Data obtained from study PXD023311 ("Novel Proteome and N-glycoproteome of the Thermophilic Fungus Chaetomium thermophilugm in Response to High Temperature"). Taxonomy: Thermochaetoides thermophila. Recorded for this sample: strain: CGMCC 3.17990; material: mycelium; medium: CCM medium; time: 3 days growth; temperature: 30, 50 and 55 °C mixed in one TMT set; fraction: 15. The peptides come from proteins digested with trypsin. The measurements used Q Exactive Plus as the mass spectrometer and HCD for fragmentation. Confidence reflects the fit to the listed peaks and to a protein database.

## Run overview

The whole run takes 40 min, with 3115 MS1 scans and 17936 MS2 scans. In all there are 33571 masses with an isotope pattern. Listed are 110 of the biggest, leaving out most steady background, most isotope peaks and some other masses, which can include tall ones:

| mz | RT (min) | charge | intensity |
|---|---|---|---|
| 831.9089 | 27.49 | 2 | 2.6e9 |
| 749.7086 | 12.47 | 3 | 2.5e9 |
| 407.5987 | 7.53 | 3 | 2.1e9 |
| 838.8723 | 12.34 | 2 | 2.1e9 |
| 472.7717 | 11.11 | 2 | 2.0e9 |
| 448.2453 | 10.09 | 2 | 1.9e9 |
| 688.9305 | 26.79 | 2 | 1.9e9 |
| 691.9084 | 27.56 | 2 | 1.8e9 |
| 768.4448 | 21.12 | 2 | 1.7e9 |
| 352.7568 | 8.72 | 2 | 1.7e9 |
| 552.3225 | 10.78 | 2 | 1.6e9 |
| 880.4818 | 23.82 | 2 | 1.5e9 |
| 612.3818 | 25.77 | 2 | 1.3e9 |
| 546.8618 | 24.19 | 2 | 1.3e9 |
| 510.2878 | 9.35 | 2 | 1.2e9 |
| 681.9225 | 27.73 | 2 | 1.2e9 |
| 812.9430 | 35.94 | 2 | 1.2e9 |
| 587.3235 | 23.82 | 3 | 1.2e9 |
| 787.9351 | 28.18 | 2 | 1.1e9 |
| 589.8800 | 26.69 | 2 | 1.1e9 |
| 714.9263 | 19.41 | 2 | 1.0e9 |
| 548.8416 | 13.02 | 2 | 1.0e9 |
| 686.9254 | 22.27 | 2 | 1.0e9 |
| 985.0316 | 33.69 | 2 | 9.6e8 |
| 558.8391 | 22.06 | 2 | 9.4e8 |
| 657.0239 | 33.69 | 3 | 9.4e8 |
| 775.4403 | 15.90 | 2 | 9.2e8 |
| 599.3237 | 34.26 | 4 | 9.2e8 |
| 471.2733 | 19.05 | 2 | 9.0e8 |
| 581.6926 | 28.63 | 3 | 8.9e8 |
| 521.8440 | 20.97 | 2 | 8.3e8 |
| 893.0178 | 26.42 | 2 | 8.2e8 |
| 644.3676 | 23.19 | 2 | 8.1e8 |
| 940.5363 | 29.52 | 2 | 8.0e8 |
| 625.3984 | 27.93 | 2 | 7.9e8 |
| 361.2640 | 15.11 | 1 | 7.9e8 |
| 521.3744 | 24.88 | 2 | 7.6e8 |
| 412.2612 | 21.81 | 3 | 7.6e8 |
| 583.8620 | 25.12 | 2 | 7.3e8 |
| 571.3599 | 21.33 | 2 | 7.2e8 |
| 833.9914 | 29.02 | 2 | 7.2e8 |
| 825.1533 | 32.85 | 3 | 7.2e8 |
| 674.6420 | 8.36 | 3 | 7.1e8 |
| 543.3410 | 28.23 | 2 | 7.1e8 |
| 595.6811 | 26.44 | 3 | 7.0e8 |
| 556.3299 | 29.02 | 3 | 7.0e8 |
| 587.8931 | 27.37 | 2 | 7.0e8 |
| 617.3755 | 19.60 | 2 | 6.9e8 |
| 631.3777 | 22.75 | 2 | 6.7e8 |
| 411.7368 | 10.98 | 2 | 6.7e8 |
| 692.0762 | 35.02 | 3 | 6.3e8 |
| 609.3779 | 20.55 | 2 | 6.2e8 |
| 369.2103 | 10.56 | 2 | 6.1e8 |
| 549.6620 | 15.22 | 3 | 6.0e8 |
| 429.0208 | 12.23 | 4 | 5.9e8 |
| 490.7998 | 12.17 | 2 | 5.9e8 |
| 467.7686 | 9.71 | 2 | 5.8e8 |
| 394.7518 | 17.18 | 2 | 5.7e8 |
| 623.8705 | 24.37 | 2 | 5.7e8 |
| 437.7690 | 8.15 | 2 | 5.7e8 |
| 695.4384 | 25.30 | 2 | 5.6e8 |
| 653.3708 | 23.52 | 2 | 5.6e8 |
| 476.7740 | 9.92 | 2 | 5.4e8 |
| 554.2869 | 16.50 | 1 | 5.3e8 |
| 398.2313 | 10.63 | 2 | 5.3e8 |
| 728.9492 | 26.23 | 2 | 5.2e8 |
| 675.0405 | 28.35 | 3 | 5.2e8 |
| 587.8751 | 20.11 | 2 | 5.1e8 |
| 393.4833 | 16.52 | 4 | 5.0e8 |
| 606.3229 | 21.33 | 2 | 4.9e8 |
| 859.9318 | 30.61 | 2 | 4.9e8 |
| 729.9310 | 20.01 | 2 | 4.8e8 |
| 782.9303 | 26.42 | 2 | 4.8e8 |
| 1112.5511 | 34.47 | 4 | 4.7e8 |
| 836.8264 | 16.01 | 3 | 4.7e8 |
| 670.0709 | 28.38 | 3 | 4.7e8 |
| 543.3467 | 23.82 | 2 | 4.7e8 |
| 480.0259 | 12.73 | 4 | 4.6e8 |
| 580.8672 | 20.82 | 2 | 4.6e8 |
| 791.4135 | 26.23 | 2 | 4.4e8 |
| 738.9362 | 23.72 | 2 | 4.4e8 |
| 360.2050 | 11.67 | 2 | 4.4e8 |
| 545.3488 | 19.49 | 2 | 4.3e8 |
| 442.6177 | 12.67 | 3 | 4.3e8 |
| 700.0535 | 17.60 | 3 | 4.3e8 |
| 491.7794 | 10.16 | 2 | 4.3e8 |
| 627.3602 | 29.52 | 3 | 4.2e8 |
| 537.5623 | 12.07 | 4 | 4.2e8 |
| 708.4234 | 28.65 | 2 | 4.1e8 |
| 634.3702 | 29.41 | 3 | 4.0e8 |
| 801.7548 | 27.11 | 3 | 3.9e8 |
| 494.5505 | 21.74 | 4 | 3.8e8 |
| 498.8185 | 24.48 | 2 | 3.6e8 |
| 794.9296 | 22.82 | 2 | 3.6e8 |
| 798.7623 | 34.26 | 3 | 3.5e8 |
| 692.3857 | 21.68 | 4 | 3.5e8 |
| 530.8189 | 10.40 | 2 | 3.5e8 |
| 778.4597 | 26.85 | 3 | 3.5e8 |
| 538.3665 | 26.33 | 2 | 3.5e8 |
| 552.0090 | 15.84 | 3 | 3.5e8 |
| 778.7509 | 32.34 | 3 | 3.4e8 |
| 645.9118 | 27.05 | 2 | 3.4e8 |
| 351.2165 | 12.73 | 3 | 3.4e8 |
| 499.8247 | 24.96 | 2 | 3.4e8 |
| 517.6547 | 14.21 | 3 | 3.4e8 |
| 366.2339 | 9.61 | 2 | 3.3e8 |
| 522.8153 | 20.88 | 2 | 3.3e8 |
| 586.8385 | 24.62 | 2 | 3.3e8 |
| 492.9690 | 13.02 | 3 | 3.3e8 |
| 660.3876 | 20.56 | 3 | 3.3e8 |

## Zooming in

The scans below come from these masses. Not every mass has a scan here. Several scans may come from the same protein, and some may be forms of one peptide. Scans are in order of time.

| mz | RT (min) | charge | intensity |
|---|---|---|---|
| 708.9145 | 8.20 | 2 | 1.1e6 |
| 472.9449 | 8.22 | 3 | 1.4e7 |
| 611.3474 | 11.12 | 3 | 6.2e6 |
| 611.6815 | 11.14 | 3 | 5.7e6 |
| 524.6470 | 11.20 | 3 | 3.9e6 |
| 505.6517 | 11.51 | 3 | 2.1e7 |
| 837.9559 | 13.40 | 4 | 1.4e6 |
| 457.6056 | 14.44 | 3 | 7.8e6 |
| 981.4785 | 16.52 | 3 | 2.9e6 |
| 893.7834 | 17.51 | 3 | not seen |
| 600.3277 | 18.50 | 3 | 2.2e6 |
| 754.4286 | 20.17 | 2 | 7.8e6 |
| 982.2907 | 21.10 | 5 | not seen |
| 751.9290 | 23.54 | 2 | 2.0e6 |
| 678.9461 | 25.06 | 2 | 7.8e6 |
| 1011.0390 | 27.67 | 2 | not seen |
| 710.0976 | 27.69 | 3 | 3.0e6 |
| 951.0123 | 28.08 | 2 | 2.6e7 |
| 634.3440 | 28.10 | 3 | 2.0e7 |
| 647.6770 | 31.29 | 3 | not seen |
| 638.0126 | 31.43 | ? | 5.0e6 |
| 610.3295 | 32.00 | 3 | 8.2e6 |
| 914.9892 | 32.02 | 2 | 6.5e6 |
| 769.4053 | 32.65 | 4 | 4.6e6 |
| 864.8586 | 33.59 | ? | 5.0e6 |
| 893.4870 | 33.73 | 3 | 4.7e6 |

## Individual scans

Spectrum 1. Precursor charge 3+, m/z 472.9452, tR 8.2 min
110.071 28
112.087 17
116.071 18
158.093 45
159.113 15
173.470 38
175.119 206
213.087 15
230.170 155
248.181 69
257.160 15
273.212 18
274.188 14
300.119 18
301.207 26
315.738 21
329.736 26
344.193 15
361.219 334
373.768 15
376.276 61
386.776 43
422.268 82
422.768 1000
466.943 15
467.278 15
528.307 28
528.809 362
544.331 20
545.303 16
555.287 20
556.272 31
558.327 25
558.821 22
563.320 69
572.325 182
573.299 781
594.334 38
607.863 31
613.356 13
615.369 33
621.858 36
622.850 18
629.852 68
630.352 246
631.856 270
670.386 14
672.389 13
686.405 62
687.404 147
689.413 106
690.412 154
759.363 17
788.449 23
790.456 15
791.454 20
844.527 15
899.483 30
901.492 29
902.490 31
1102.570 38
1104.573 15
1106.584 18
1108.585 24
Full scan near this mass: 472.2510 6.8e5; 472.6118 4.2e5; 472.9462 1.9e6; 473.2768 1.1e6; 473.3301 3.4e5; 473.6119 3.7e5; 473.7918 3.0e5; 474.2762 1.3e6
Interpreted peaks:
* 175.119 = y1 +R
* 274.188 = y2 +V
* 361.219 = y3 +S
* 573.299 = y5 +PD
* 759.363 = y7 +AD
* 301.207 = b1 +[TMT6plex]-A
* 329.736 = b2^2+ +K[TMT6plex]
* 844.527 = b4 +AD
* 422.768 = b4^2+
* 528.809 = b6^2+ +PD
* 572.325 = b7^2+ +S
* 621.858 = b8^2+ +V
* 158.093 = y1-17
* 257.160 = y2-17
* 344.193 = y3-17
* 555.287 = y5-18
* 556.272 = y5-17
* 563.320 = b7-18^2+
* 273.212 = a1
* 466.943 = parent-18^3+
* 213.087 = int(DP)
* 300.119 = int(PDS)
* 544.331 = int(K[TMT6plex]AD)
* 112.087 = R-17 immonium
* 230.170 = whole tag
* 467.278 = parent-18^3+ 13C
Rank 1: [TMT6plex]-AK[TMT6plex]ADPDSVR
Confidence: confident, 99%

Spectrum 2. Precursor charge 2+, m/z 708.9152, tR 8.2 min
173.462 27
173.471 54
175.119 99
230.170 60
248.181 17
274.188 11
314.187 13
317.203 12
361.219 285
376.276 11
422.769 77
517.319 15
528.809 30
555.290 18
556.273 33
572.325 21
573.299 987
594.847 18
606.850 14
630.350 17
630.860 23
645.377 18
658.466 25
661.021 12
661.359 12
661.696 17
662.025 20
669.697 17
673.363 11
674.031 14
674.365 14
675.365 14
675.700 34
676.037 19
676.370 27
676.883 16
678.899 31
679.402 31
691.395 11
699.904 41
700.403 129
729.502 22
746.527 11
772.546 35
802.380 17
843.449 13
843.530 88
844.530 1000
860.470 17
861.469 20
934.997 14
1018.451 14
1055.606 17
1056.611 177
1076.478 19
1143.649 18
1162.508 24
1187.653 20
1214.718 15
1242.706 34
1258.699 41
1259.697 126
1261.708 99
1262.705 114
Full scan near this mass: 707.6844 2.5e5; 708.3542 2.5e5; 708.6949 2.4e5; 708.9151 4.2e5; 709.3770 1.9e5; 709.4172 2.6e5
The same neutral mass as scan 1, at another charge and at about the same time. Shared peaks include scan 1's b4, b4^2+, b6^2+, b7^2+, y1, y2, y3 and y5.
Interpreted peaks:
* 175.119 = y1 +R
* 274.188 = y2 +V
* 361.219 = y3 +S
* 573.299 = y5 +PD
* 658.466 = b2 +[TMT6plex]-AK[TMT6plex]
* 729.502 = b3 +A
* 844.530 = b4 +D
* 422.769 = b4^2+
* 1056.611 = b6 +PD
* 528.809 = b6^2+
* 1143.649 = b7 +S
* 572.325 = b7^2+
* 1242.706 = b8 +V
* 555.290 = y5-18
* 556.273 = y5-17
* 1214.718 = a8
* 699.904 = parent-18^2+
* 700.403 = parent-17^2+
* 230.170 = whole tag
Rank 1: [TMT6plex]-AK[TMT6plex]ADPDSVR
Confidence: confident, 99%

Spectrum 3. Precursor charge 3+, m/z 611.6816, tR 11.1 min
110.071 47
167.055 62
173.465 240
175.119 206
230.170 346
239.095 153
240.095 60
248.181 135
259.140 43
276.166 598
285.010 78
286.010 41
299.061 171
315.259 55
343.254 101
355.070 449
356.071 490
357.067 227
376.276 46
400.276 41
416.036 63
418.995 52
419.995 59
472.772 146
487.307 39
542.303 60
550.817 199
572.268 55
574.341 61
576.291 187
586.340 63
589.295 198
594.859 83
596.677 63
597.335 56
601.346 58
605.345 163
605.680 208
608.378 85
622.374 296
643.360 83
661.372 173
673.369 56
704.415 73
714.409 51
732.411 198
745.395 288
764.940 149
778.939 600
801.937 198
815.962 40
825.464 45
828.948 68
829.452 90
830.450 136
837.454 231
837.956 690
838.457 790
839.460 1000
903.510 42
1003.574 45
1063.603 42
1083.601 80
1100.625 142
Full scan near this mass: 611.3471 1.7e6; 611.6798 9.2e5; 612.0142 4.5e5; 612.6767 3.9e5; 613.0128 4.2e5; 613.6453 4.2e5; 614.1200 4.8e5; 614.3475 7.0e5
Interpreted peaks:
* 175.119 = y1 +R
* 276.166 = y2 +T
* 589.295 = y5 +PSE
* 1003.574 = y7 +GK[TMT6plex]
* 1100.625 = y8 +P
* 550.817 = y8^2+
* 586.340 = y9^2+ +A
* 673.369 = y11^2+ +SS
* 745.395 = y13^2+ +GS
* 343.254 = b1 +[TMT6plex]-L
* 400.276 = b2 +G
* 487.307 = b3 +S
* 574.341 = b4 +S
* 661.372 = b5 +S
* 732.411 = b6 +A
* 622.374 = b9^2+ +PGK[TMT6plex]
* 714.409 = b11^2+ +PS
* 778.939 = b12^2+ +E
* 259.140 = y2-17
* 572.268 = y5-17
* 1083.601 = y8-17
* 542.303 = y8-17^2+
* 643.360 = b5-18
* 315.259 = a1
* 704.415 = a6
* 605.345 = parent-18^3+
* 825.464 = int(PGK[TMT6plex]PSE)
* 230.170 = whole tag
* 605.680 = parent-18^3+ 13C
Rank 1: [TMT6plex]-LGSSSAPGK[TMT6plex]PSETR isolated at M+1
Confidence: confident, 99%

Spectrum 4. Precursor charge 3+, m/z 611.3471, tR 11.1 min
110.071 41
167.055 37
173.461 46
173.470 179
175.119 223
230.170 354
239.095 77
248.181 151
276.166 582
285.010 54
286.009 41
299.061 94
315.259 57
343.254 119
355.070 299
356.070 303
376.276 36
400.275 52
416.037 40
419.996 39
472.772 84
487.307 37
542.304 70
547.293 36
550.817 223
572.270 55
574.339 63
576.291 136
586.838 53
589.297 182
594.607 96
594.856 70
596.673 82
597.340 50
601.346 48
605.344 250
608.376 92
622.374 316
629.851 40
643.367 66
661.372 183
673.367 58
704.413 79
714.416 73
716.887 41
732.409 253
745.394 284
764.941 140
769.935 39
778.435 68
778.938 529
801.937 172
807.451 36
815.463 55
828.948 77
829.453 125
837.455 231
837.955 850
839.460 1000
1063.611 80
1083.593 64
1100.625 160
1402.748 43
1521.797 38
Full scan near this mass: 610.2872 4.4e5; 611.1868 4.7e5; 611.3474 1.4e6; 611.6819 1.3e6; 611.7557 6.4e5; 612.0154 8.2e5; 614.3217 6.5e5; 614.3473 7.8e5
Interpreted peaks:
* 175.119 = y1 +R
* 276.166 = y2 +T
* 589.297 = y5 +PSE
* 1100.625 = y8 +PGK[TMT6plex]
* 550.817 = y8^2+
* 629.851 = y10^2+ +SA
* 673.367 = y11^2+ +S
* 716.887 = y12^2+ +S
* 745.394 = y13^2+ +G
* 343.254 = b1 +[TMT6plex]-L
* 400.275 = b2 +G
* 487.307 = b3 +S
* 574.339 = b4 +S
* 661.372 = b5 +S
* 732.409 = b6 +A
* 622.374 = b9^2+ +PGK[TMT6plex]
* 714.416 = b11^2+ +PS
* 778.938 = b12^2+ +E
* 572.270 = y5-17
* 1083.593 = y8-17
* 542.304 = y8-17^2+
* 643.367 = b5-18
* 769.935 = b12-18^2+
* 315.259 = a1
* 704.413 = a6
* 605.344 = parent-18^3+
* 230.170 = whole tag
Rank 1: [TMT6plex]-LGSSSAPGK[TMT6plex]PSETR
Confidence: confident, 99%

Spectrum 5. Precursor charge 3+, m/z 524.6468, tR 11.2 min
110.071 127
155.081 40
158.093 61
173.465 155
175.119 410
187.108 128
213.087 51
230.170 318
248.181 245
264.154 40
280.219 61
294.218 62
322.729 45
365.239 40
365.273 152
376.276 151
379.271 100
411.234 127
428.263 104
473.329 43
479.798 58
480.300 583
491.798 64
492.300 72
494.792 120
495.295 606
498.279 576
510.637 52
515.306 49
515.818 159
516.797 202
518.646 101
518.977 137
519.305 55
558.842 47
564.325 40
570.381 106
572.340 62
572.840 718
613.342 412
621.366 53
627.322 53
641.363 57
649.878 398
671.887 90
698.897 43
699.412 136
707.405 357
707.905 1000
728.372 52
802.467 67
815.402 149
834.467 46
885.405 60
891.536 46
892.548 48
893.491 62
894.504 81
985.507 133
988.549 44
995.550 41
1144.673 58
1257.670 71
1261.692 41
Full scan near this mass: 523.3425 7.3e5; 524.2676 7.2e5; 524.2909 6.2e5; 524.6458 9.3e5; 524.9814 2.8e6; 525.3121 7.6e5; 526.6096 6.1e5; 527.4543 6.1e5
Interpreted peaks:
* 175.119 = y1 +R
* 428.263 = y4 +PGV
* 613.342 = y6 +AN
* 728.372 = y7 +D
* 815.402 = y8 +S
* 985.507 = y10 +GL
* 294.218 = b1^2+ +[TMT6plex]-K[TMT6plex]
* 322.729 = b2^2+ +G
* 379.271 = b3^2+ +L
* 480.300 = b5^2+ +SD
* 515.818 = b6^2+ +A
* 1144.673 = b7 +N
* 572.840 = b7^2+
* 621.366 = b8^2+ +P
* 649.878 = b9^2+ +G
* 699.412 = b10^2+ +V
* 158.093 = y1-17
* 411.234 = y4-17
* 564.325 = b7-17^2+
* 641.363 = b9-17^2+
* 518.646 = parent-18^3+
* 518.977 = parent-17^3+
* 155.081 = int(PG)
* 230.170 = whole tag
Rank 1: [TMT6plex]-K[TMT6plex]GLSDANPGVR
Confidence: confident, 99%

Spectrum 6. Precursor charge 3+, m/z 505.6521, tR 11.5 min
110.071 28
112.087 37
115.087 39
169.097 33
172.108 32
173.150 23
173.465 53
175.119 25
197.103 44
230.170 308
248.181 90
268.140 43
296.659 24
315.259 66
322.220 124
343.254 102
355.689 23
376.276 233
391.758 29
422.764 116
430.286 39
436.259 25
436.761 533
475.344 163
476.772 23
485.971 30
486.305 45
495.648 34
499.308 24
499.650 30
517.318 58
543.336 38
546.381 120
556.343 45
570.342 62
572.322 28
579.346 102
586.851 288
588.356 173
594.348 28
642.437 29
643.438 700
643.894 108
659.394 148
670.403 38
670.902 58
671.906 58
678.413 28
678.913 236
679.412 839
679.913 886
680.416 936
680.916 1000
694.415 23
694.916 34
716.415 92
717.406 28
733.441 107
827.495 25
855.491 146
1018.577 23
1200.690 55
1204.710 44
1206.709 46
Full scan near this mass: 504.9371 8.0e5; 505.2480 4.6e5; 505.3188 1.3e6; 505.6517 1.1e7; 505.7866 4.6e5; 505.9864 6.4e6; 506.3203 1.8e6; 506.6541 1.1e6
Interpreted peaks:
* 376.276 = y1 +K[TMT6plex]
* 475.344 = y2 +V
* 546.381 = y3 +A
* 643.438 = y4 +P
* 322.220 = y4^2+
* 543.336 = y9^2+
* 586.851 = y10^2+ +S
* 343.254 = b1 +[TMT6plex]-I
* 430.286 = b2 +S
* 517.318 = b3 +S
* 588.356 = b4 +A
* 659.394 = b5 +A
* 716.415 = b6 +G
* 436.761 = b7^2+ +R
* 570.342 = b10^2+ +PAV
* 391.758 = y5-17^2+
* 499.308 = b3-18
* 855.491 = b7-17
* 476.772 = b8-17^2+
* 315.259 = a1
* 499.650 = parent-18^3+
* 112.087 = R-17 immonium
* 230.170 = whole tag
Rank 1: [TMT6plex]-ISSAAGRPAVK[TMT6plex]
Confidence: confident, 99%

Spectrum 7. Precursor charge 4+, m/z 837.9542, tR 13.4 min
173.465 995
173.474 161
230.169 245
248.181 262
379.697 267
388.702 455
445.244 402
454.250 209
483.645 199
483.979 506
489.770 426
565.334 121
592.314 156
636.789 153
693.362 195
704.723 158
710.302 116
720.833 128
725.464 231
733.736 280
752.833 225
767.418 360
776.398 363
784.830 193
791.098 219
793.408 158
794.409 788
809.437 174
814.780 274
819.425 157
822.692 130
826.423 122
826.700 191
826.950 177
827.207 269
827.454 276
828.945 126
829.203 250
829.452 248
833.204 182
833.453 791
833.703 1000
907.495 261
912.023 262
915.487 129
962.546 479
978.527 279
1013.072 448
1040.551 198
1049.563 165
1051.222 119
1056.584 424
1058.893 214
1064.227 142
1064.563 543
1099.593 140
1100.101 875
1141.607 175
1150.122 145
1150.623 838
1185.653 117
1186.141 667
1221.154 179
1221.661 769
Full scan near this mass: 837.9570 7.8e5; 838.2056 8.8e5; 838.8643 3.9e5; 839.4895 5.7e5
Interpreted peaks:
* 725.464 = y6^2+
* 483.979 = y6^3+
* 565.334 = y8^3+ +ED
* 912.023 = y9^2+ +E
* 962.546 = y10^2+ +T
* 1013.072 = y11^2+ +T
* 1056.584 = y12^2+ +S
* 704.723 = y12^3+
* 1100.101 = y13^2+ +S
* 733.736 = y13^3+
* 767.418 = y14^3+ +T
* 1186.141 = y15^2+ +A
* 791.098 = y15^3+
* 1221.661 = y16^2+ +A
* 814.780 = y16^3+
* 592.314 = b4
* 693.362 = b5 +T
* 794.409 = b6 +T
* 907.495 = b7 +I
* 978.527 = b8 +A
* 1049.563 = b9 +A
* 1150.623 = b10 +T
* 776.398 = b6-18
* 833.453 = parent-18^4+
* 833.703 = parent-17^4+
* 230.169 = whole tag
Rank 1: [TMT6plex]-SSSTTTIAATSSTTEEDK[TMT6plex]K[TMT6plex]EETK[TMT6plex]
Confidence: confident, 99%

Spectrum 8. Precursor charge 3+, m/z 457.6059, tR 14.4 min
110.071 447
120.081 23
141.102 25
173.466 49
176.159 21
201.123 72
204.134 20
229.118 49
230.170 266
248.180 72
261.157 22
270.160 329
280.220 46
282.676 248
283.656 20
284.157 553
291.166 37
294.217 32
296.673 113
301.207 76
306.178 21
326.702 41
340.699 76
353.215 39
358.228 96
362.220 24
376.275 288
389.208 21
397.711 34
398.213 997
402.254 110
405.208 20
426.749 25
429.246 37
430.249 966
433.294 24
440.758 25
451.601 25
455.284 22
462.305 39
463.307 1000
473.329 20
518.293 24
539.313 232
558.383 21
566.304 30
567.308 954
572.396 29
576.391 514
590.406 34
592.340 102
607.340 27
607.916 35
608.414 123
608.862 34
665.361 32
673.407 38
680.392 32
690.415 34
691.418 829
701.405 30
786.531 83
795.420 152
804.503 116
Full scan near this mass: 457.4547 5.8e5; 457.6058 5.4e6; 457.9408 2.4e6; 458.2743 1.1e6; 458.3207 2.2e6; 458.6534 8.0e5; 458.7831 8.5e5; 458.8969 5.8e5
Interpreted peaks:
* 376.275 = y1 +K[TMT6plex]
* 463.307 = y2 +S
* 576.391 = y3 +I
* 691.418 = y4 +D
* 804.503 = y5 +L
* 301.207 = b1 +[TMT6plex]-A
* 430.249 = b2 +E
* 567.308 = b3 +H
* 284.157 = b3^2+
* 680.392 = b4 +L
* 340.699 = b4^2+
* 795.420 = b5 +D
* 398.213 = b5^2+
* 558.383 = y3-18
* 673.407 = y4-18
* 389.208 = b5-18^2+
* 402.254 = a2
* 539.313 = a3
* 451.601 = parent-18^3+
* 201.123 = int(IS)
* 229.118 = int(LD)
* 110.071 = H immonium
* 230.170 = whole tag
Rank 1: [TMT6plex]-AEHLDISK[TMT6plex]
Confidence: confident, 99%

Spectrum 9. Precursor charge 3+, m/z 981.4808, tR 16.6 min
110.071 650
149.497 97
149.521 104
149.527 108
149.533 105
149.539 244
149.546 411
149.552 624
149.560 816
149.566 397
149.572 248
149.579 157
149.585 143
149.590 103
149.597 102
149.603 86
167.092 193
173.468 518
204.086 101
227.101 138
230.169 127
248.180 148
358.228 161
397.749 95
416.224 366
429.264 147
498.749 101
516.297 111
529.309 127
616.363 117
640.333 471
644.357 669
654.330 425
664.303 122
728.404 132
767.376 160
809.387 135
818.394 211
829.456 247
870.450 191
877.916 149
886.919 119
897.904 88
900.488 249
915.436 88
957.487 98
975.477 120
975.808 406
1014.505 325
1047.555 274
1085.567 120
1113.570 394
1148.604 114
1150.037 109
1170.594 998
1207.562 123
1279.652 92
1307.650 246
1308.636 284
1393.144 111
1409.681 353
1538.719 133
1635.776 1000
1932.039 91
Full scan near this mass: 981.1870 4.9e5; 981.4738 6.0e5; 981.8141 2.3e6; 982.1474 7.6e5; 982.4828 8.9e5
Interpreted peaks:
* 416.224 = y4
* 529.309 = y5 +L
* 728.404 = y7 +AQ
* 829.456 = y8 +T
* 900.488 = y9 +A
* 1047.555 = y10 +F
* 1148.604 = y11 +T
* 1308.636 = y12 +C[Carbamidomethyl]
* 1409.681 = y13 +T
* 1538.719 = y14 +E
* 1635.776 = y15 +P
* 818.394 = y15^2+
* 886.919 = y16^2+ +H
* 915.436 = y17^2+ +G
* 1150.037 = y22^2+
* 358.228 = b1 +[TMT6plex]-Q
* 429.264 = b2 +A
* 516.297 = b3 +S
* 644.357 = b4 +Q
* 870.450 = b6 +PE
* 957.487 = b7 +S
* 1014.505 = b8 +G
* 1113.570 = b9 +V
* 1170.594 = b10 +G
* 1307.650 = b11 +H
* 654.330 = b11^2+
* 767.376 = b13^2+ +PE
* 1207.562 = b21^2+
* 877.916 = y16-18^2+
* 809.387 = b14-17^2+
* 616.363 = a4
* 1279.652 = a11
* 975.477 = parent-18^3+
* 975.808 = parent-17^3+
* 227.101 = int(PE)
* 110.071 = H immonium
* 230.169 = whole tag
Rank 1: [TMT6plex]-QASQPESGVGHPETC[Carbamidomethyl]TFATAQLPSGR
Confidence: confident, 99%

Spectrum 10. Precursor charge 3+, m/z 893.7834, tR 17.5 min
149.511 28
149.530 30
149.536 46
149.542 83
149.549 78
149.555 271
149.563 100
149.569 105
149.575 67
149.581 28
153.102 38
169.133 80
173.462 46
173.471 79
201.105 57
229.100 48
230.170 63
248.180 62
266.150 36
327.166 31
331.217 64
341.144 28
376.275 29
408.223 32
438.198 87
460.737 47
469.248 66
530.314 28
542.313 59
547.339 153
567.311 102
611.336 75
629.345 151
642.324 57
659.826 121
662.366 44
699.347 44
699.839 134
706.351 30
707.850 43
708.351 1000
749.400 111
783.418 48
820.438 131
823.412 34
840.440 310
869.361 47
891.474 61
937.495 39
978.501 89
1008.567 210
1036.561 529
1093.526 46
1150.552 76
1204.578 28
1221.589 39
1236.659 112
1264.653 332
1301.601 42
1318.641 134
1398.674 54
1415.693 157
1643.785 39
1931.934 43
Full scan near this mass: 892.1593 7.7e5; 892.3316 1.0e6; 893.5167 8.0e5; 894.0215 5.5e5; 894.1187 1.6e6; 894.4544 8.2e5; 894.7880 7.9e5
Interpreted peaks:
* 547.339 = y3 +GK[TMT6plex]N
* 662.366 = y4 +D
* 749.400 = y5 +S
* 820.438 = y6 +A
* 891.474 = y7 +A
* 978.501 = y8 +S
* 1093.526 = y9 +D
* 1150.552 = y10 +G
* 1221.589 = y11 +A
* 1318.641 = y12 +P
* 659.826 = y12^2+
* 1415.693 = y13 +P
* 708.351 = y13^2+
* 1643.785 = y15 +PM
* 331.217 = b1 +[TMT6plex]-T
* 542.313 = b3 +PN
* 629.345 = b4 +S
* 783.418 = b6 +PG
* 840.440 = b7 +G
* 937.495 = b8 +P
* 1036.561 = b9 +V
* 1264.653 = b11 +PM
* 530.314 = y3-17
* 1398.674 = y13-17
* 699.347 = y13-18^2+
* 699.839 = y13-17^2+
* 611.336 = b4-18
* 823.412 = b7-17
* 1008.567 = a9
* 1236.659 = a11
* 201.105 = int(PM-28)
* 229.100 = int(PM)
* 266.150 = int(PPA)
* 341.144 = int(PAGD)
* 408.223 = int(PGGPV)
* 438.198 = int(PPAGD)
* 230.170 = whole tag
Rank 1: [TMT6plex]-TPNSPGGPVPMPPAGDSAASDGK[TMT6plex]N
Confidence: confident, 99%

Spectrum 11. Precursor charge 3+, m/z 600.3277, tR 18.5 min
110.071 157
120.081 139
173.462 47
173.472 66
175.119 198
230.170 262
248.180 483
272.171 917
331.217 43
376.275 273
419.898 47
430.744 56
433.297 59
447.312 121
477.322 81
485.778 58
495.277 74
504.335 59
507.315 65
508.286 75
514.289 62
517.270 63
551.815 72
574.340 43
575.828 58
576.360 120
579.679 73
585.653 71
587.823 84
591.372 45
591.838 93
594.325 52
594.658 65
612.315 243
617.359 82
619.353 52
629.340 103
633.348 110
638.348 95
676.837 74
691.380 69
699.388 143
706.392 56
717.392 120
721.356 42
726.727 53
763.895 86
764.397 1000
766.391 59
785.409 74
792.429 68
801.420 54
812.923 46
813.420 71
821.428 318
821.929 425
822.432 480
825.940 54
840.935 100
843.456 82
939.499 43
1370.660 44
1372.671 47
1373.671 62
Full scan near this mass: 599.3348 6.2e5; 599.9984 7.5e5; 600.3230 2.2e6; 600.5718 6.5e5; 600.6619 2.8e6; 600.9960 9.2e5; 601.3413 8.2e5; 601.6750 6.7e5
Interpreted peaks:
* 376.275 = y1 +K[TMT6plex]
* 447.312 = y2 +A
* 576.360 = y3 +E
* 691.380 = y4 +D
* 792.429 = y5 +T
* 939.499 = y6 +F
* 331.217 = b1 +[TMT6plex]-T
* 430.744 = b5^2+
* 612.315 = b8^2+ +FTD
* 676.837 = b9^2+ +E
* 617.359 = b3-17
* 843.456 = b5-17
* 495.277 = b6-18^2+
* 594.325 = parent-18^3+
* 594.658 = parent-17^3+
* 120.081 = F immonium
* 230.170 = whole tag
Rank 1: [TMT6plex]-TFRPEFTDEAK[TMT6plex]
Confidence: confident, 99%

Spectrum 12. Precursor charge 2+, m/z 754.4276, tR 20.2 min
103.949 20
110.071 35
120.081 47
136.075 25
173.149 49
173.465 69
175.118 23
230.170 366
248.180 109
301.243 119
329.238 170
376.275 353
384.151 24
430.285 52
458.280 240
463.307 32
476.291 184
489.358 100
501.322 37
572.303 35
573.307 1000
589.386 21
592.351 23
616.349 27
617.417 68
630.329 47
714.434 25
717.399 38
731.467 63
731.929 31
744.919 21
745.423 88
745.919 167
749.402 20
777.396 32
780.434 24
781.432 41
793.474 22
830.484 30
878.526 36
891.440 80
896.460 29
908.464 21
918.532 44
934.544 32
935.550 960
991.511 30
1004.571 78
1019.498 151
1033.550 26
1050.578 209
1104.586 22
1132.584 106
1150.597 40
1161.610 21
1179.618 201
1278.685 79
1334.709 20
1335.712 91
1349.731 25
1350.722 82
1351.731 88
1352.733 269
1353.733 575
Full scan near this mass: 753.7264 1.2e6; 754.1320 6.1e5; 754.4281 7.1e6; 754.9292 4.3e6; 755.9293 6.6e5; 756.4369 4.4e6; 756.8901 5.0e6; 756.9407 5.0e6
Interpreted peaks:
* 376.275 = y1 +K[TMT6plex]
* 489.358 = y2 +I
* 617.417 = y3 +Q
* 878.526 = y5 +FN
* 935.550 = y6 +G
* 1050.578 = y7 +N[Deamidated]
* 1179.618 = y8 +E
* 329.238 = b1 +[TMT6plex]-V
* 458.280 = b2 +E
* 573.307 = b3 +N[Deamidated]
* 630.329 = b4 +G
* 777.396 = b5 +F
* 891.440 = b6 +N
* 1019.498 = b7 +Q
* 1132.584 = b8 +I
* 714.434 = y4-17
* 1033.550 = y7-17
* 1161.610 = y8-18
* 301.243 = a1
* 430.285 = a2
* 749.402 = a5
* 1104.586 = a8
* 745.423 = parent-18^2+
* 745.919 = parent-17^2+
* 120.081 = F immonium
* 230.170 = whole tag
Rank 1: [TMT6plex]-VEN[Deamidated]GFNQIK[TMT6plex]
Confidence: confident, 99%

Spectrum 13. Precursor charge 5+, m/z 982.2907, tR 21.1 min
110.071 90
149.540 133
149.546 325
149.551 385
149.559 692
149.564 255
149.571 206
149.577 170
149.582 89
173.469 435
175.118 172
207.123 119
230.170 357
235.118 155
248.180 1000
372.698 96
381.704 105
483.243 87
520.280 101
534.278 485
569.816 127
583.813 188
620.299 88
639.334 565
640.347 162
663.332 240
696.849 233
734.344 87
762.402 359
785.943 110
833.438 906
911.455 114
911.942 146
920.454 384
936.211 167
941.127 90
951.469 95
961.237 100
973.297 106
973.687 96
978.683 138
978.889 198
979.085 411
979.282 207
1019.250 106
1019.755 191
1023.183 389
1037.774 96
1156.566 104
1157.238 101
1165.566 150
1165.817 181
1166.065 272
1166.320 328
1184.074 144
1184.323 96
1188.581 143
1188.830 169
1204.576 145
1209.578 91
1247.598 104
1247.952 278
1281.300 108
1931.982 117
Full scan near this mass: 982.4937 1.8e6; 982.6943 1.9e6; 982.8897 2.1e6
Interpreted peaks: nothing assigned
Rank 1: no confident match

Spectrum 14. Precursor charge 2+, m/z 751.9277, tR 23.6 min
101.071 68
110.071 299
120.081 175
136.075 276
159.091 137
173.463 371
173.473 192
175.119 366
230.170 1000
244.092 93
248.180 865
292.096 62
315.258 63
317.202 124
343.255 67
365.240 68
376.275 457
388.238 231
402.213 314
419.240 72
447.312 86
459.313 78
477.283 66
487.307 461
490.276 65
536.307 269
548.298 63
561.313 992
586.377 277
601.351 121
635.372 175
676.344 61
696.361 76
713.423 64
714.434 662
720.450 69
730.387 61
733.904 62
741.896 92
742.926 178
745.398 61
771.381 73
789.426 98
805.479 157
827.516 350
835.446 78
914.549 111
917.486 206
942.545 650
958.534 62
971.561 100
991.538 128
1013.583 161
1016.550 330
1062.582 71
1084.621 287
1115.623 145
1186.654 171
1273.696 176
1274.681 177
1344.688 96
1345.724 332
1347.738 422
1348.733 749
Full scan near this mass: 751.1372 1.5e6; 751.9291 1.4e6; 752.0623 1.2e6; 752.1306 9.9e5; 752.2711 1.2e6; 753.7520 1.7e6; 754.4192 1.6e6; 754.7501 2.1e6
Interpreted peaks:
* 175.119 = y1 +R
* 419.240 = y3 +PF
* 490.276 = y4 +A
* 561.313 = y5 +A
* 676.344 = y6 +D
* 789.426 = y7 +I
* 917.486 = y8 +Q
* 1016.550 = y9 +V
* 1115.623 = y10 +V
* 1186.654 = y11 +A
* 317.202 = b1 +[TMT6plex]-S
* 388.238 = b2 +A
* 487.307 = b3 +V
* 586.377 = b4 +V
* 714.434 = b5 +Q
* 827.516 = b6 +I
* 942.545 = b7 +D
* 1013.583 = b8 +A
* 1084.621 = b9 +A
* 402.213 = y3-17
* 459.313 = a3
* 914.549 = a7
* 742.926 = parent-18^2+
* 101.071 = Q immonium
* 120.081 = F immonium
* 230.170 = whole tag
Rank 1: [TMT6plex]-SAVVQIDAAPFR
Confidence: confident, 99%

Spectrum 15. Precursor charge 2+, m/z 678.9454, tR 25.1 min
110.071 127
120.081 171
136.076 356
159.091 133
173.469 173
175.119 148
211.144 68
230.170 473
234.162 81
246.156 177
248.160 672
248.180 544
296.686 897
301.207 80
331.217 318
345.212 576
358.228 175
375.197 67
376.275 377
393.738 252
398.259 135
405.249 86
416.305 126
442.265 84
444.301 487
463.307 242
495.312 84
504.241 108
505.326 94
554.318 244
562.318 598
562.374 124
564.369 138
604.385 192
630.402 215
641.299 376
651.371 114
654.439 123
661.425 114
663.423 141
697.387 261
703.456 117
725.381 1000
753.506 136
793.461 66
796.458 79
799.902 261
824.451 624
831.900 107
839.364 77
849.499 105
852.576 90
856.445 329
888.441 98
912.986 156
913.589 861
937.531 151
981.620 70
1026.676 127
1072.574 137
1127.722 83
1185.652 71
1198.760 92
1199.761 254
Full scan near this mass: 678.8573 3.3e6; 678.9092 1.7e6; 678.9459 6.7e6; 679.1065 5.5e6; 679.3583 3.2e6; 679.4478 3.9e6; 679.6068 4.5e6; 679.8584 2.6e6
Interpreted peaks:
* 376.275 = y1 +K[TMT6plex]
* 604.385 = y3 +VE
* 703.456 = y4 +V
* 913.589 = y6 +PL
* 1026.676 = y7 +L
* 331.217 = b1 +[TMT6plex]-T
* 444.301 = b2 +L
* 654.439 = b4 +PL
* 753.506 = b5 +V
* 852.576 = b6 +V
* 981.620 = b7 +E
* 416.305 = a2
* 230.170 = whole tag
Rank 1: [TMT6plex]-TLPLVVEK[TMT6plex]
Confidence: confident, 99%

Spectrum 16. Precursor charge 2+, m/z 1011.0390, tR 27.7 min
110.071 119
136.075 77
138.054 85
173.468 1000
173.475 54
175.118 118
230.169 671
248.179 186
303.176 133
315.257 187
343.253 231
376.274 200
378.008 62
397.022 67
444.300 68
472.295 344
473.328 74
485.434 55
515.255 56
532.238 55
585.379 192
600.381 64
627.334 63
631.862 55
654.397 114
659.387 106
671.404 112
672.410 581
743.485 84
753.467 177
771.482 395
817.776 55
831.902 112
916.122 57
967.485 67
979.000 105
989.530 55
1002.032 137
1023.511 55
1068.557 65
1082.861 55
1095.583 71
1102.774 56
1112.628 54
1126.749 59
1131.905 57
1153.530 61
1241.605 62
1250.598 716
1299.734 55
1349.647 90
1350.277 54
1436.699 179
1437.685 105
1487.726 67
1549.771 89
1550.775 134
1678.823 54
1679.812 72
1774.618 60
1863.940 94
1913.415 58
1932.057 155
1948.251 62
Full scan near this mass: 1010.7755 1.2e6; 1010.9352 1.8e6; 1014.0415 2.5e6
Interpreted peaks:
* 175.118 = y1 +R
* 303.176 = y2 +Q
* 967.485 = y8
* 1250.598 = y11 +PGE
* 1436.699 = y13 +SV
* 1549.771 = y14 +L
* 1678.823 = y15 +E
* 343.253 = b1 +[TMT6plex]-I
* 472.295 = b2 +E
* 585.379 = b3 +L
* 672.410 = b4 +S
* 771.482 = b5 +V
* 654.397 = b4-18
* 753.467 = b5-18
* 315.257 = a1
* 444.300 = a2
* 743.485 = a5
* 1002.032 = parent-18^2+
* 230.169 = whole tag
* 1550.775 = y14 13C
* 1679.812 = y15 13C
Rank 1: [TMT6plex]-IELSVPGETVTFSEQR
Confidence: confident, 99%

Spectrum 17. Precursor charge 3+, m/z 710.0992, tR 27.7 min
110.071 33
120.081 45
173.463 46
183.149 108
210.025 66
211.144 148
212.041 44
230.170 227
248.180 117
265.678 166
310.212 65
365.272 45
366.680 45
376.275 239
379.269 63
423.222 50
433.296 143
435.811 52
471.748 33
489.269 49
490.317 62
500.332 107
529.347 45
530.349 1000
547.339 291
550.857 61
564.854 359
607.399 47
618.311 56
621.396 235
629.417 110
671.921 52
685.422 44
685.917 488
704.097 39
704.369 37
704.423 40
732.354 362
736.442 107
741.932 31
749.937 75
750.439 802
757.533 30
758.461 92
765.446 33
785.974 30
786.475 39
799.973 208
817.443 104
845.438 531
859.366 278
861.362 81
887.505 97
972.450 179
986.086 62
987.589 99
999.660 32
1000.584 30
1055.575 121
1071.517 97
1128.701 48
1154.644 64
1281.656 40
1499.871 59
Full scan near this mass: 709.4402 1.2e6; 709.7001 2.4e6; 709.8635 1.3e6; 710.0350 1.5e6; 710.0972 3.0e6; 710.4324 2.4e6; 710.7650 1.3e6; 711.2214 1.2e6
Interpreted peaks:
* 376.275 = y1 +K[TMT6plex]
* 433.296 = y2 +G
* 530.349 = y3 +P
* 265.678 = y3^2+
* 629.417 = y4 +V
* 758.461 = y5 +E
* 887.505 = y6 +E
* 1000.584 = y7 +L
* 757.533 = b3 +[TMT6plex]-K[TMT6plex]GI
* 379.269 = b3^2+
* 435.811 = b4^2+ +I
* 999.660 = b5 +E
* 500.332 = b5^2+
* 1128.701 = b6 +E
* 564.854 = b6^2+
* 621.396 = b7^2+ +L
* 685.917 = b8^2+ +E
* 1499.871 = b9 +E
* 750.439 = b9^2+
* 799.973 = b10^2+ +V
* 741.932 = b9-17^2+
* 704.097 = parent-18^3+
* 704.423 = parent-17^3+
* 230.170 = whole tag
Rank 1: [TMT6plex]-K[TMT6plex]GIIEELEEVPGK[TMT6plex]
Confidence: confident, 99%

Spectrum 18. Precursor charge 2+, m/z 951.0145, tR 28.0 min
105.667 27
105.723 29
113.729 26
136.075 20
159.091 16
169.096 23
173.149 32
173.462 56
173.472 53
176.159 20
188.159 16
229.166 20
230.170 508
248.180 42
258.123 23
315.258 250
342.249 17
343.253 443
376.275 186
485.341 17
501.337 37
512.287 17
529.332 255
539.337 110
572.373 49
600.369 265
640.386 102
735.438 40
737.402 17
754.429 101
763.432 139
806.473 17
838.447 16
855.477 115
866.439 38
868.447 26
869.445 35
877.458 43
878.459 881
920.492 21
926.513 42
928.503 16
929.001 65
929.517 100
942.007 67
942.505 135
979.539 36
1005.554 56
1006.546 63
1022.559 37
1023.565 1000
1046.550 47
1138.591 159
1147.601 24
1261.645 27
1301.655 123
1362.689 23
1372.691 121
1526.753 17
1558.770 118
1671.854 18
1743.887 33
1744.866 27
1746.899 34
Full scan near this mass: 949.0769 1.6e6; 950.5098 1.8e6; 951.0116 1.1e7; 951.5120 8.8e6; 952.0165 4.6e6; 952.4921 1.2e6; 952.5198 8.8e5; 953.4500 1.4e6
Interpreted peaks:
* 376.275 = y1 +K[TMT6plex]
* 539.337 = y2 +Y
* 640.386 = y3 +T
* 754.429 = y4 +N
* 855.477 = y5 +T
* 926.513 = y6 +A
* 1023.565 = y7 +P
* 512.287 = y7^2+
* 1138.591 = y8 +D
* 1301.655 = y9 +Y
* 1372.691 = y10 +A
* 1558.770 = y11 +W
* 343.253 = b1 +[TMT6plex]-I
* 529.332 = b2 +W
* 600.369 = b3 +A
* 763.432 = b4 +Y
* 878.459 = b5 +D
* 1046.550 = b7 +PA
* 1147.601 = b8 +T
* 1261.645 = b9 +N
* 1362.689 = b10 +T
* 737.402 = y4-17
* 838.447 = y5-17
* 1005.554 = y7-18
* 1006.546 = y7-17
* 315.258 = a1
* 501.337 = a2
* 572.373 = a3
* 735.438 = a4
* 942.007 = parent-18^2+
* 942.505 = parent-17^2+
* 169.096 = int(PA)
* 258.123 = int(WA)
* 136.075 = Y immonium
* 159.091 = W immonium
* 230.170 = whole tag
Rank 1: [TMT6plex]-IWAYDPATNTYK[TMT6plex]
Confidence: confident, 99%

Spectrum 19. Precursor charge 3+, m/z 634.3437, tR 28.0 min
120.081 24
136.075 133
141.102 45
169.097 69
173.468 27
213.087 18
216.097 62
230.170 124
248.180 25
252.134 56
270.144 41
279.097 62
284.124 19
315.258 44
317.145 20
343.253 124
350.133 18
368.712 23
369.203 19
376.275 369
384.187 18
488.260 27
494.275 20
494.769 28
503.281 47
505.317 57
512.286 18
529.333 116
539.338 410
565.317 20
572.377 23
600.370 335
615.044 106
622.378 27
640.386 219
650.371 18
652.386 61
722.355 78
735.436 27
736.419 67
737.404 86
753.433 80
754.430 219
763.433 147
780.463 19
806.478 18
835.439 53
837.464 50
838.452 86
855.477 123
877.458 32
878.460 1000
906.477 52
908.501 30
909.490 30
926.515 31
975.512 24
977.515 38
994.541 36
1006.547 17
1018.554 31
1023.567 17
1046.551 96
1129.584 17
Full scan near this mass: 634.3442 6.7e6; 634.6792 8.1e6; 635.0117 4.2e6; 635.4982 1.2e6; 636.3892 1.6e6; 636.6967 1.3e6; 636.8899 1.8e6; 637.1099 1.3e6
Same neutral mass as scan 18, at another charge and at about the same time. Shared peaks include that scan's y1, y2, y3, y4, y5, y6, y7 and y7^2+.
Interpreted peaks:
* 376.275 = y1 +K[TMT6plex]
* 539.338 = y2 +Y
* 640.386 = y3 +T
* 754.430 = y4 +N
* 855.477 = y5 +T
* 926.515 = y6 +A
* 1023.567 = y7 +P
* 512.286 = y7^2+
* 343.253 = b1 +[TMT6plex]-I
* 529.333 = b2 +W
* 600.370 = b3 +A
* 763.433 = b4 +Y
* 878.460 = b5 +D
* 975.512 = b6 +P
* 1046.551 = b7 +A
* 622.378 = y3-18
* 736.419 = y4-18
* 737.404 = y4-17
* 368.712 = y4-18^2+
* 369.203 = y4-17^2+
* 837.464 = y5-18
* 838.452 = y5-17
* 908.501 = y6-18
* 909.490 = y6-17
* 1006.547 = y7-17
* 503.281 = y7-18^2+
* 1129.584 = b8-18
* 315.258 = a1
* 572.377 = a3
* 735.436 = a4
* 1018.554 = a7
* 141.102 = int(PA-28)
* 169.097 = int(PA)
* 213.087 = int(DP)
* 216.097 = int(TN)
* 252.134 = int(PAT-18)
* 270.144 = int(PAT)
* 279.097 = int(YD)
* 284.124 = int(DPA)
* 317.145 = int(TNT)
* 350.133 = int(AYD)
* 384.187 = int(PATN)
* 136.075 = Y immonium
* 230.170 = whole tag
Rank 1: [TMT6plex]-IWAYDPATNTYK[TMT6plex]
Confidence: confident, 99%

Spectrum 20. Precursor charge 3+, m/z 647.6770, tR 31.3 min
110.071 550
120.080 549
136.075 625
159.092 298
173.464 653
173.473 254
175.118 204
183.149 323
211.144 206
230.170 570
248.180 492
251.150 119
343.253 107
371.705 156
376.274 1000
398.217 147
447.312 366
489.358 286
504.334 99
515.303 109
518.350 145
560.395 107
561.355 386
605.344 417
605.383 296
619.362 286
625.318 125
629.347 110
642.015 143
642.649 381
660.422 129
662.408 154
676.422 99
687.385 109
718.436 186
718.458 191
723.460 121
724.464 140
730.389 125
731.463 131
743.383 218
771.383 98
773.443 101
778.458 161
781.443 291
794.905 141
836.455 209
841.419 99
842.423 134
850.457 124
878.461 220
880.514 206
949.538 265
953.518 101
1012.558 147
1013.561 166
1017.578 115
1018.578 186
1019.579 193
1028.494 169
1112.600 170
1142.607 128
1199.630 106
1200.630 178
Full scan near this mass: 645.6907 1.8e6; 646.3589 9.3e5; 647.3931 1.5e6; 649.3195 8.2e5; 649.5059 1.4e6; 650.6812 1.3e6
Interpreted peaks:
* 376.274 = y1 +K[TMT6plex]
* 605.344 = y4 +GGD
* 371.705 = y5^2+ +H
* 343.253 = b1 +[TMT6plex]-I
* 781.443 = b5
* 880.514 = b6 +V
* 1142.607 = b8 +FD
* 1199.630 = b9 +G
* 110.071 = H immonium
* 120.080 = F immonium
* 230.170 = whole tag
Rank 1: [TMT6plex]-ISFFGVFDGHGGDK[TMT6plex]
Confidence: confident, 99%

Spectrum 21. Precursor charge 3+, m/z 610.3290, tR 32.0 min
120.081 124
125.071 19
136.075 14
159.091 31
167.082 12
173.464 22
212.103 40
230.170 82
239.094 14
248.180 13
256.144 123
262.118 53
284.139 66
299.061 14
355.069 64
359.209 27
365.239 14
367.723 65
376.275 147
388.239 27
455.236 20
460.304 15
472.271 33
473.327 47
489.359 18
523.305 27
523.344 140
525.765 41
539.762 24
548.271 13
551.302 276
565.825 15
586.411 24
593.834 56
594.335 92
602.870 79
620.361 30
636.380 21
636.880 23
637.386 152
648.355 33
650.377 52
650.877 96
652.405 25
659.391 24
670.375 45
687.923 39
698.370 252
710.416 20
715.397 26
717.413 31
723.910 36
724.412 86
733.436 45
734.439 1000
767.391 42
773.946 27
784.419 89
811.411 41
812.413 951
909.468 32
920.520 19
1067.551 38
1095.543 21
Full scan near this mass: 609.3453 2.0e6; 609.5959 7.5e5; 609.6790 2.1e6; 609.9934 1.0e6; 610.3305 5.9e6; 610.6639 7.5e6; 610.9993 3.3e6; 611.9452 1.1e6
Interpreted peaks:
* 376.275 = y1 +K[TMT6plex]
* 523.344 = y2 +F
* 637.386 = y3 +N
* 734.439 = y4 +P
* 367.723 = y4^2+
* 920.520 = y5 +W
* 388.239 = b2 +[TMT6plex]-TG
* 551.302 = b3 +Y
* 698.370 = b4 +F
* 812.413 = b5 +N
* 909.468 = b6 +P
* 1095.543 = b7 +W
* 620.361 = y3-17
* 717.413 = y4-17
* 359.209 = y4-17^2+
* 523.305 = a3
* 670.375 = a4
* 784.419 = a5
* 1067.551 = a7
* 212.103 = int(NP)
* 256.144 = int(PW-28)
* 262.118 = int(FN)
* 284.139 = int(PW)
* 120.081 = F immonium
* 136.075 = Y immonium
* 159.091 = W immonium
* 230.170 = whole tag
Rank 1: [TMT6plex]-TGYFNPWPNFK[TMT6plex]
Confidence: confident, 99%

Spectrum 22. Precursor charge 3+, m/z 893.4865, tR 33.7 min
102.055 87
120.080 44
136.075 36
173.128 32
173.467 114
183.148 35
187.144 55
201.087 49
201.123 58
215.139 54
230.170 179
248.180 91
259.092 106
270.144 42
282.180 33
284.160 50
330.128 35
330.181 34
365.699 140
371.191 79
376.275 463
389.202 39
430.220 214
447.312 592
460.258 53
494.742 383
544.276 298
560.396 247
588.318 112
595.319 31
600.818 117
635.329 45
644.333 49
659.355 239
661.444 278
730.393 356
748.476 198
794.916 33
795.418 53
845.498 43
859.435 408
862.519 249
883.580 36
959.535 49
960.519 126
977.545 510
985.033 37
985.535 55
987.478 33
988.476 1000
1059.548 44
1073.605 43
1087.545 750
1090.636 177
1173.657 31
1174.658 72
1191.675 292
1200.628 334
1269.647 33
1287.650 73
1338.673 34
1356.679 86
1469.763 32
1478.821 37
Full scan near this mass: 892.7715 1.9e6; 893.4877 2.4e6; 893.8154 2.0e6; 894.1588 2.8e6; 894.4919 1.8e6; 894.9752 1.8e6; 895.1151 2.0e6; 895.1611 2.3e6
Interpreted peaks:
* 376.275 = y1 +K[TMT6plex]
* 447.312 = y2 +A
* 560.396 = y3 +L
* 661.444 = y4 +T
* 748.476 = y5 +S
* 862.519 = y6 +N
* 977.545 = y7 +D
* 1090.636 = y8 +I
* 1191.675 = y9 +T
* 1478.821 = y12 +SSL
* 460.258 = b2 +[TMT6plex]-TE
* 588.318 = b3 +Q
* 659.355 = b4 +A
* 730.393 = b5 +A
* 859.435 = b6 +E
* 988.476 = b7 +E
* 1087.545 = b8 +V
* 1200.628 = b9 +I
* 1287.650 = b10 +S
* 845.498 = y6-17
* 959.535 = y7-18
* 960.519 = y7-17
* 1073.605 = y8-17
* 1173.657 = y9-18
* 1174.658 = y9-17
* 1269.647 = b10-18
* 1356.679 = b11-18
* 1469.763 = b12-18
* 1059.548 = a8
* 173.128 = int(IS-28)
* 187.144 = int(LT-28)
* 201.087 = int(AE)
* 201.123 = int(IS)
* 215.139 = int(LT)
* 259.092 = int(EE)
* 330.128 = int(AEE)
* 389.202 = int(SSLT)
* 102.055 = E immonium
* 230.170 = whole tag
Rank 1: [TMT6plex]-TEQAAEEVISSLTIDNSTLAK[TMT6plex]
Confidence: confident, 99%

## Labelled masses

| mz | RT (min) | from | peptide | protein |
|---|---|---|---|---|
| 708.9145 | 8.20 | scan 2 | [TMT6plex]-AK[TMT6plex]ADPDSVR | Methionine aminopeptidase (G0S2M9) |
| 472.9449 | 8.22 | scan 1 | [TMT6plex]-AK[TMT6plex]ADPDSVR | Methionine aminopeptidase (G0S2M9) |
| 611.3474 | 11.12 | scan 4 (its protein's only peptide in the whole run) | [TMT6plex]-LGSSSAPGK[TMT6plex]PSETR | Uncharacterized protein (G0S1T6) (rests on one peptide) |
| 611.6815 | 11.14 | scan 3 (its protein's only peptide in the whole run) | [TMT6plex]-LGSSSAPGK[TMT6plex]PSETR isolated at M+1 | Uncharacterized protein (G0S1T6) (rests on one peptide) |
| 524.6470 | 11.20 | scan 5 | [TMT6plex]-K[TMT6plex]GLSDANPGVR | TOG domain-containing protein (G0S5U1) |
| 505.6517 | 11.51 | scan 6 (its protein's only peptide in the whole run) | [TMT6plex]-ISSAAGRPAVK[TMT6plex] | nicotinate phosphoribosyltransferase (G0SCT6) (rests on one peptide) |
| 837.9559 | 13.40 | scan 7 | [TMT6plex]-SSSTTTIAATSSTTEEDK[TMT6plex]K[TMT6plex]EETK[TMT6plex] | Protein phosphatase 2C homolog 2 (G0SD91) |
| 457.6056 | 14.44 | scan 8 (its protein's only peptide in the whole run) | [TMT6plex]-AEHLDISK[TMT6plex] | Putative FAD binding protein (G0S7U4) (rests on one peptide) |
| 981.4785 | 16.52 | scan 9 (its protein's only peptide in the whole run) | [TMT6plex]-QASQPESGVGHPETC[Carbamidomethyl]TFATAQLPSGR | pyridoxal 5'-phosphate synthase (G0S578) (rests on one peptide) |
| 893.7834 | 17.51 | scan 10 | [TMT6plex]-TPNSPGGPVPMPPAGDSAASDGK[TMT6plex]N | Methionine aminopeptidase (G0S2M9) |
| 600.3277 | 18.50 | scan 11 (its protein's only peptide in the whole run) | [TMT6plex]-TFRPEFTDEAK[TMT6plex] | DNA replication licensing factor MCM6 (G0S3X5) (rests on one peptide) |
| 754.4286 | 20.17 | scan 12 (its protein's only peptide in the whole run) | [TMT6plex]-VEN[Deamidated]GFNQIK[TMT6plex] | Pyrroloquinoline quinone-dependent pyranose dehydrogenase beta-propeller domain-containing protein (G0SEP0) (rests on one peptide) |
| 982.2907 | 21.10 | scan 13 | unknown | - |
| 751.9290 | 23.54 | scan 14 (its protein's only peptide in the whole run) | [TMT6plex]-SAVVQIDAAPFR | 40S ribosomal protein S8 (G0RY45) (rests on one peptide) |
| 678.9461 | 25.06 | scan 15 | [TMT6plex]-TLPLVVEK[TMT6plex] | TOG domain-containing protein (G0S5U1) |
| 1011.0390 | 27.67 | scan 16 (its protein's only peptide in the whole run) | [TMT6plex]-IELSVPGETVTFSEQR | PLC-like phosphodiesterase (G0SC23) (rests on one peptide) |
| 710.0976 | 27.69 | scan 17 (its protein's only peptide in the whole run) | [TMT6plex]-K[TMT6plex]GIIEELEEVPGK[TMT6plex] | PFA4 (rests on one peptide) |
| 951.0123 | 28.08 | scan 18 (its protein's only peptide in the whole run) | [TMT6plex]-IWAYDPATNTYK[TMT6plex] | SEC13 (rests on one peptide) |
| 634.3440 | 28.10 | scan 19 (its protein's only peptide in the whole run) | [TMT6plex]-IWAYDPATNTYK[TMT6plex] | SEC13 (rests on one peptide) |
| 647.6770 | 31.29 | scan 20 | [TMT6plex]-ISFFGVFDGHGGDK[TMT6plex] | Protein phosphatase 2C homolog 2 (G0SD91) |
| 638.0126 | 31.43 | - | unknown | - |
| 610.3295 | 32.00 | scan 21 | [TMT6plex]-TGYFNPWPNFK[TMT6plex] | Methionine aminopeptidase (G0S2M9) |
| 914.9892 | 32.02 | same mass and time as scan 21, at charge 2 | [TMT6plex]-TGYFNPWPNFK[TMT6plex] | Methionine aminopeptidase (G0S2M9) |
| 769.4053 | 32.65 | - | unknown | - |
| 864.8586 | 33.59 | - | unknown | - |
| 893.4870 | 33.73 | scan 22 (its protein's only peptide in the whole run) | [TMT6plex]-TEQAAEEVISSLTIDNSTLAK[TMT6plex] | Sulfite reductase [NADPH] subunit beta (G0S4A2) (rests on one peptide) |

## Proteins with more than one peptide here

- Scans 1, 2, 10 and 21: 3 peptides of Methionine aminopeptidase (CTHT_0017810, G0S2M9, Chaetomium thermophilum). These scans cover residues 25-35, 193-201 and 329-352 of its 352 residues.
- Scans 5 and 15: 2 peptides of TOG domain-containing protein (CTHT_0033610, G0S5U1, Chaetomium thermophilum). These scans cover residues 95-102 and 464-474 of its 976 residues.
- Scans 7 and 20: 2 peptides of Protein phosphatase 2C homolog 2 (CTHT_0050940, G0SD91, Chaetomium thermophilum). These scans cover residues 61-74 and 396-418 of its 437 residues.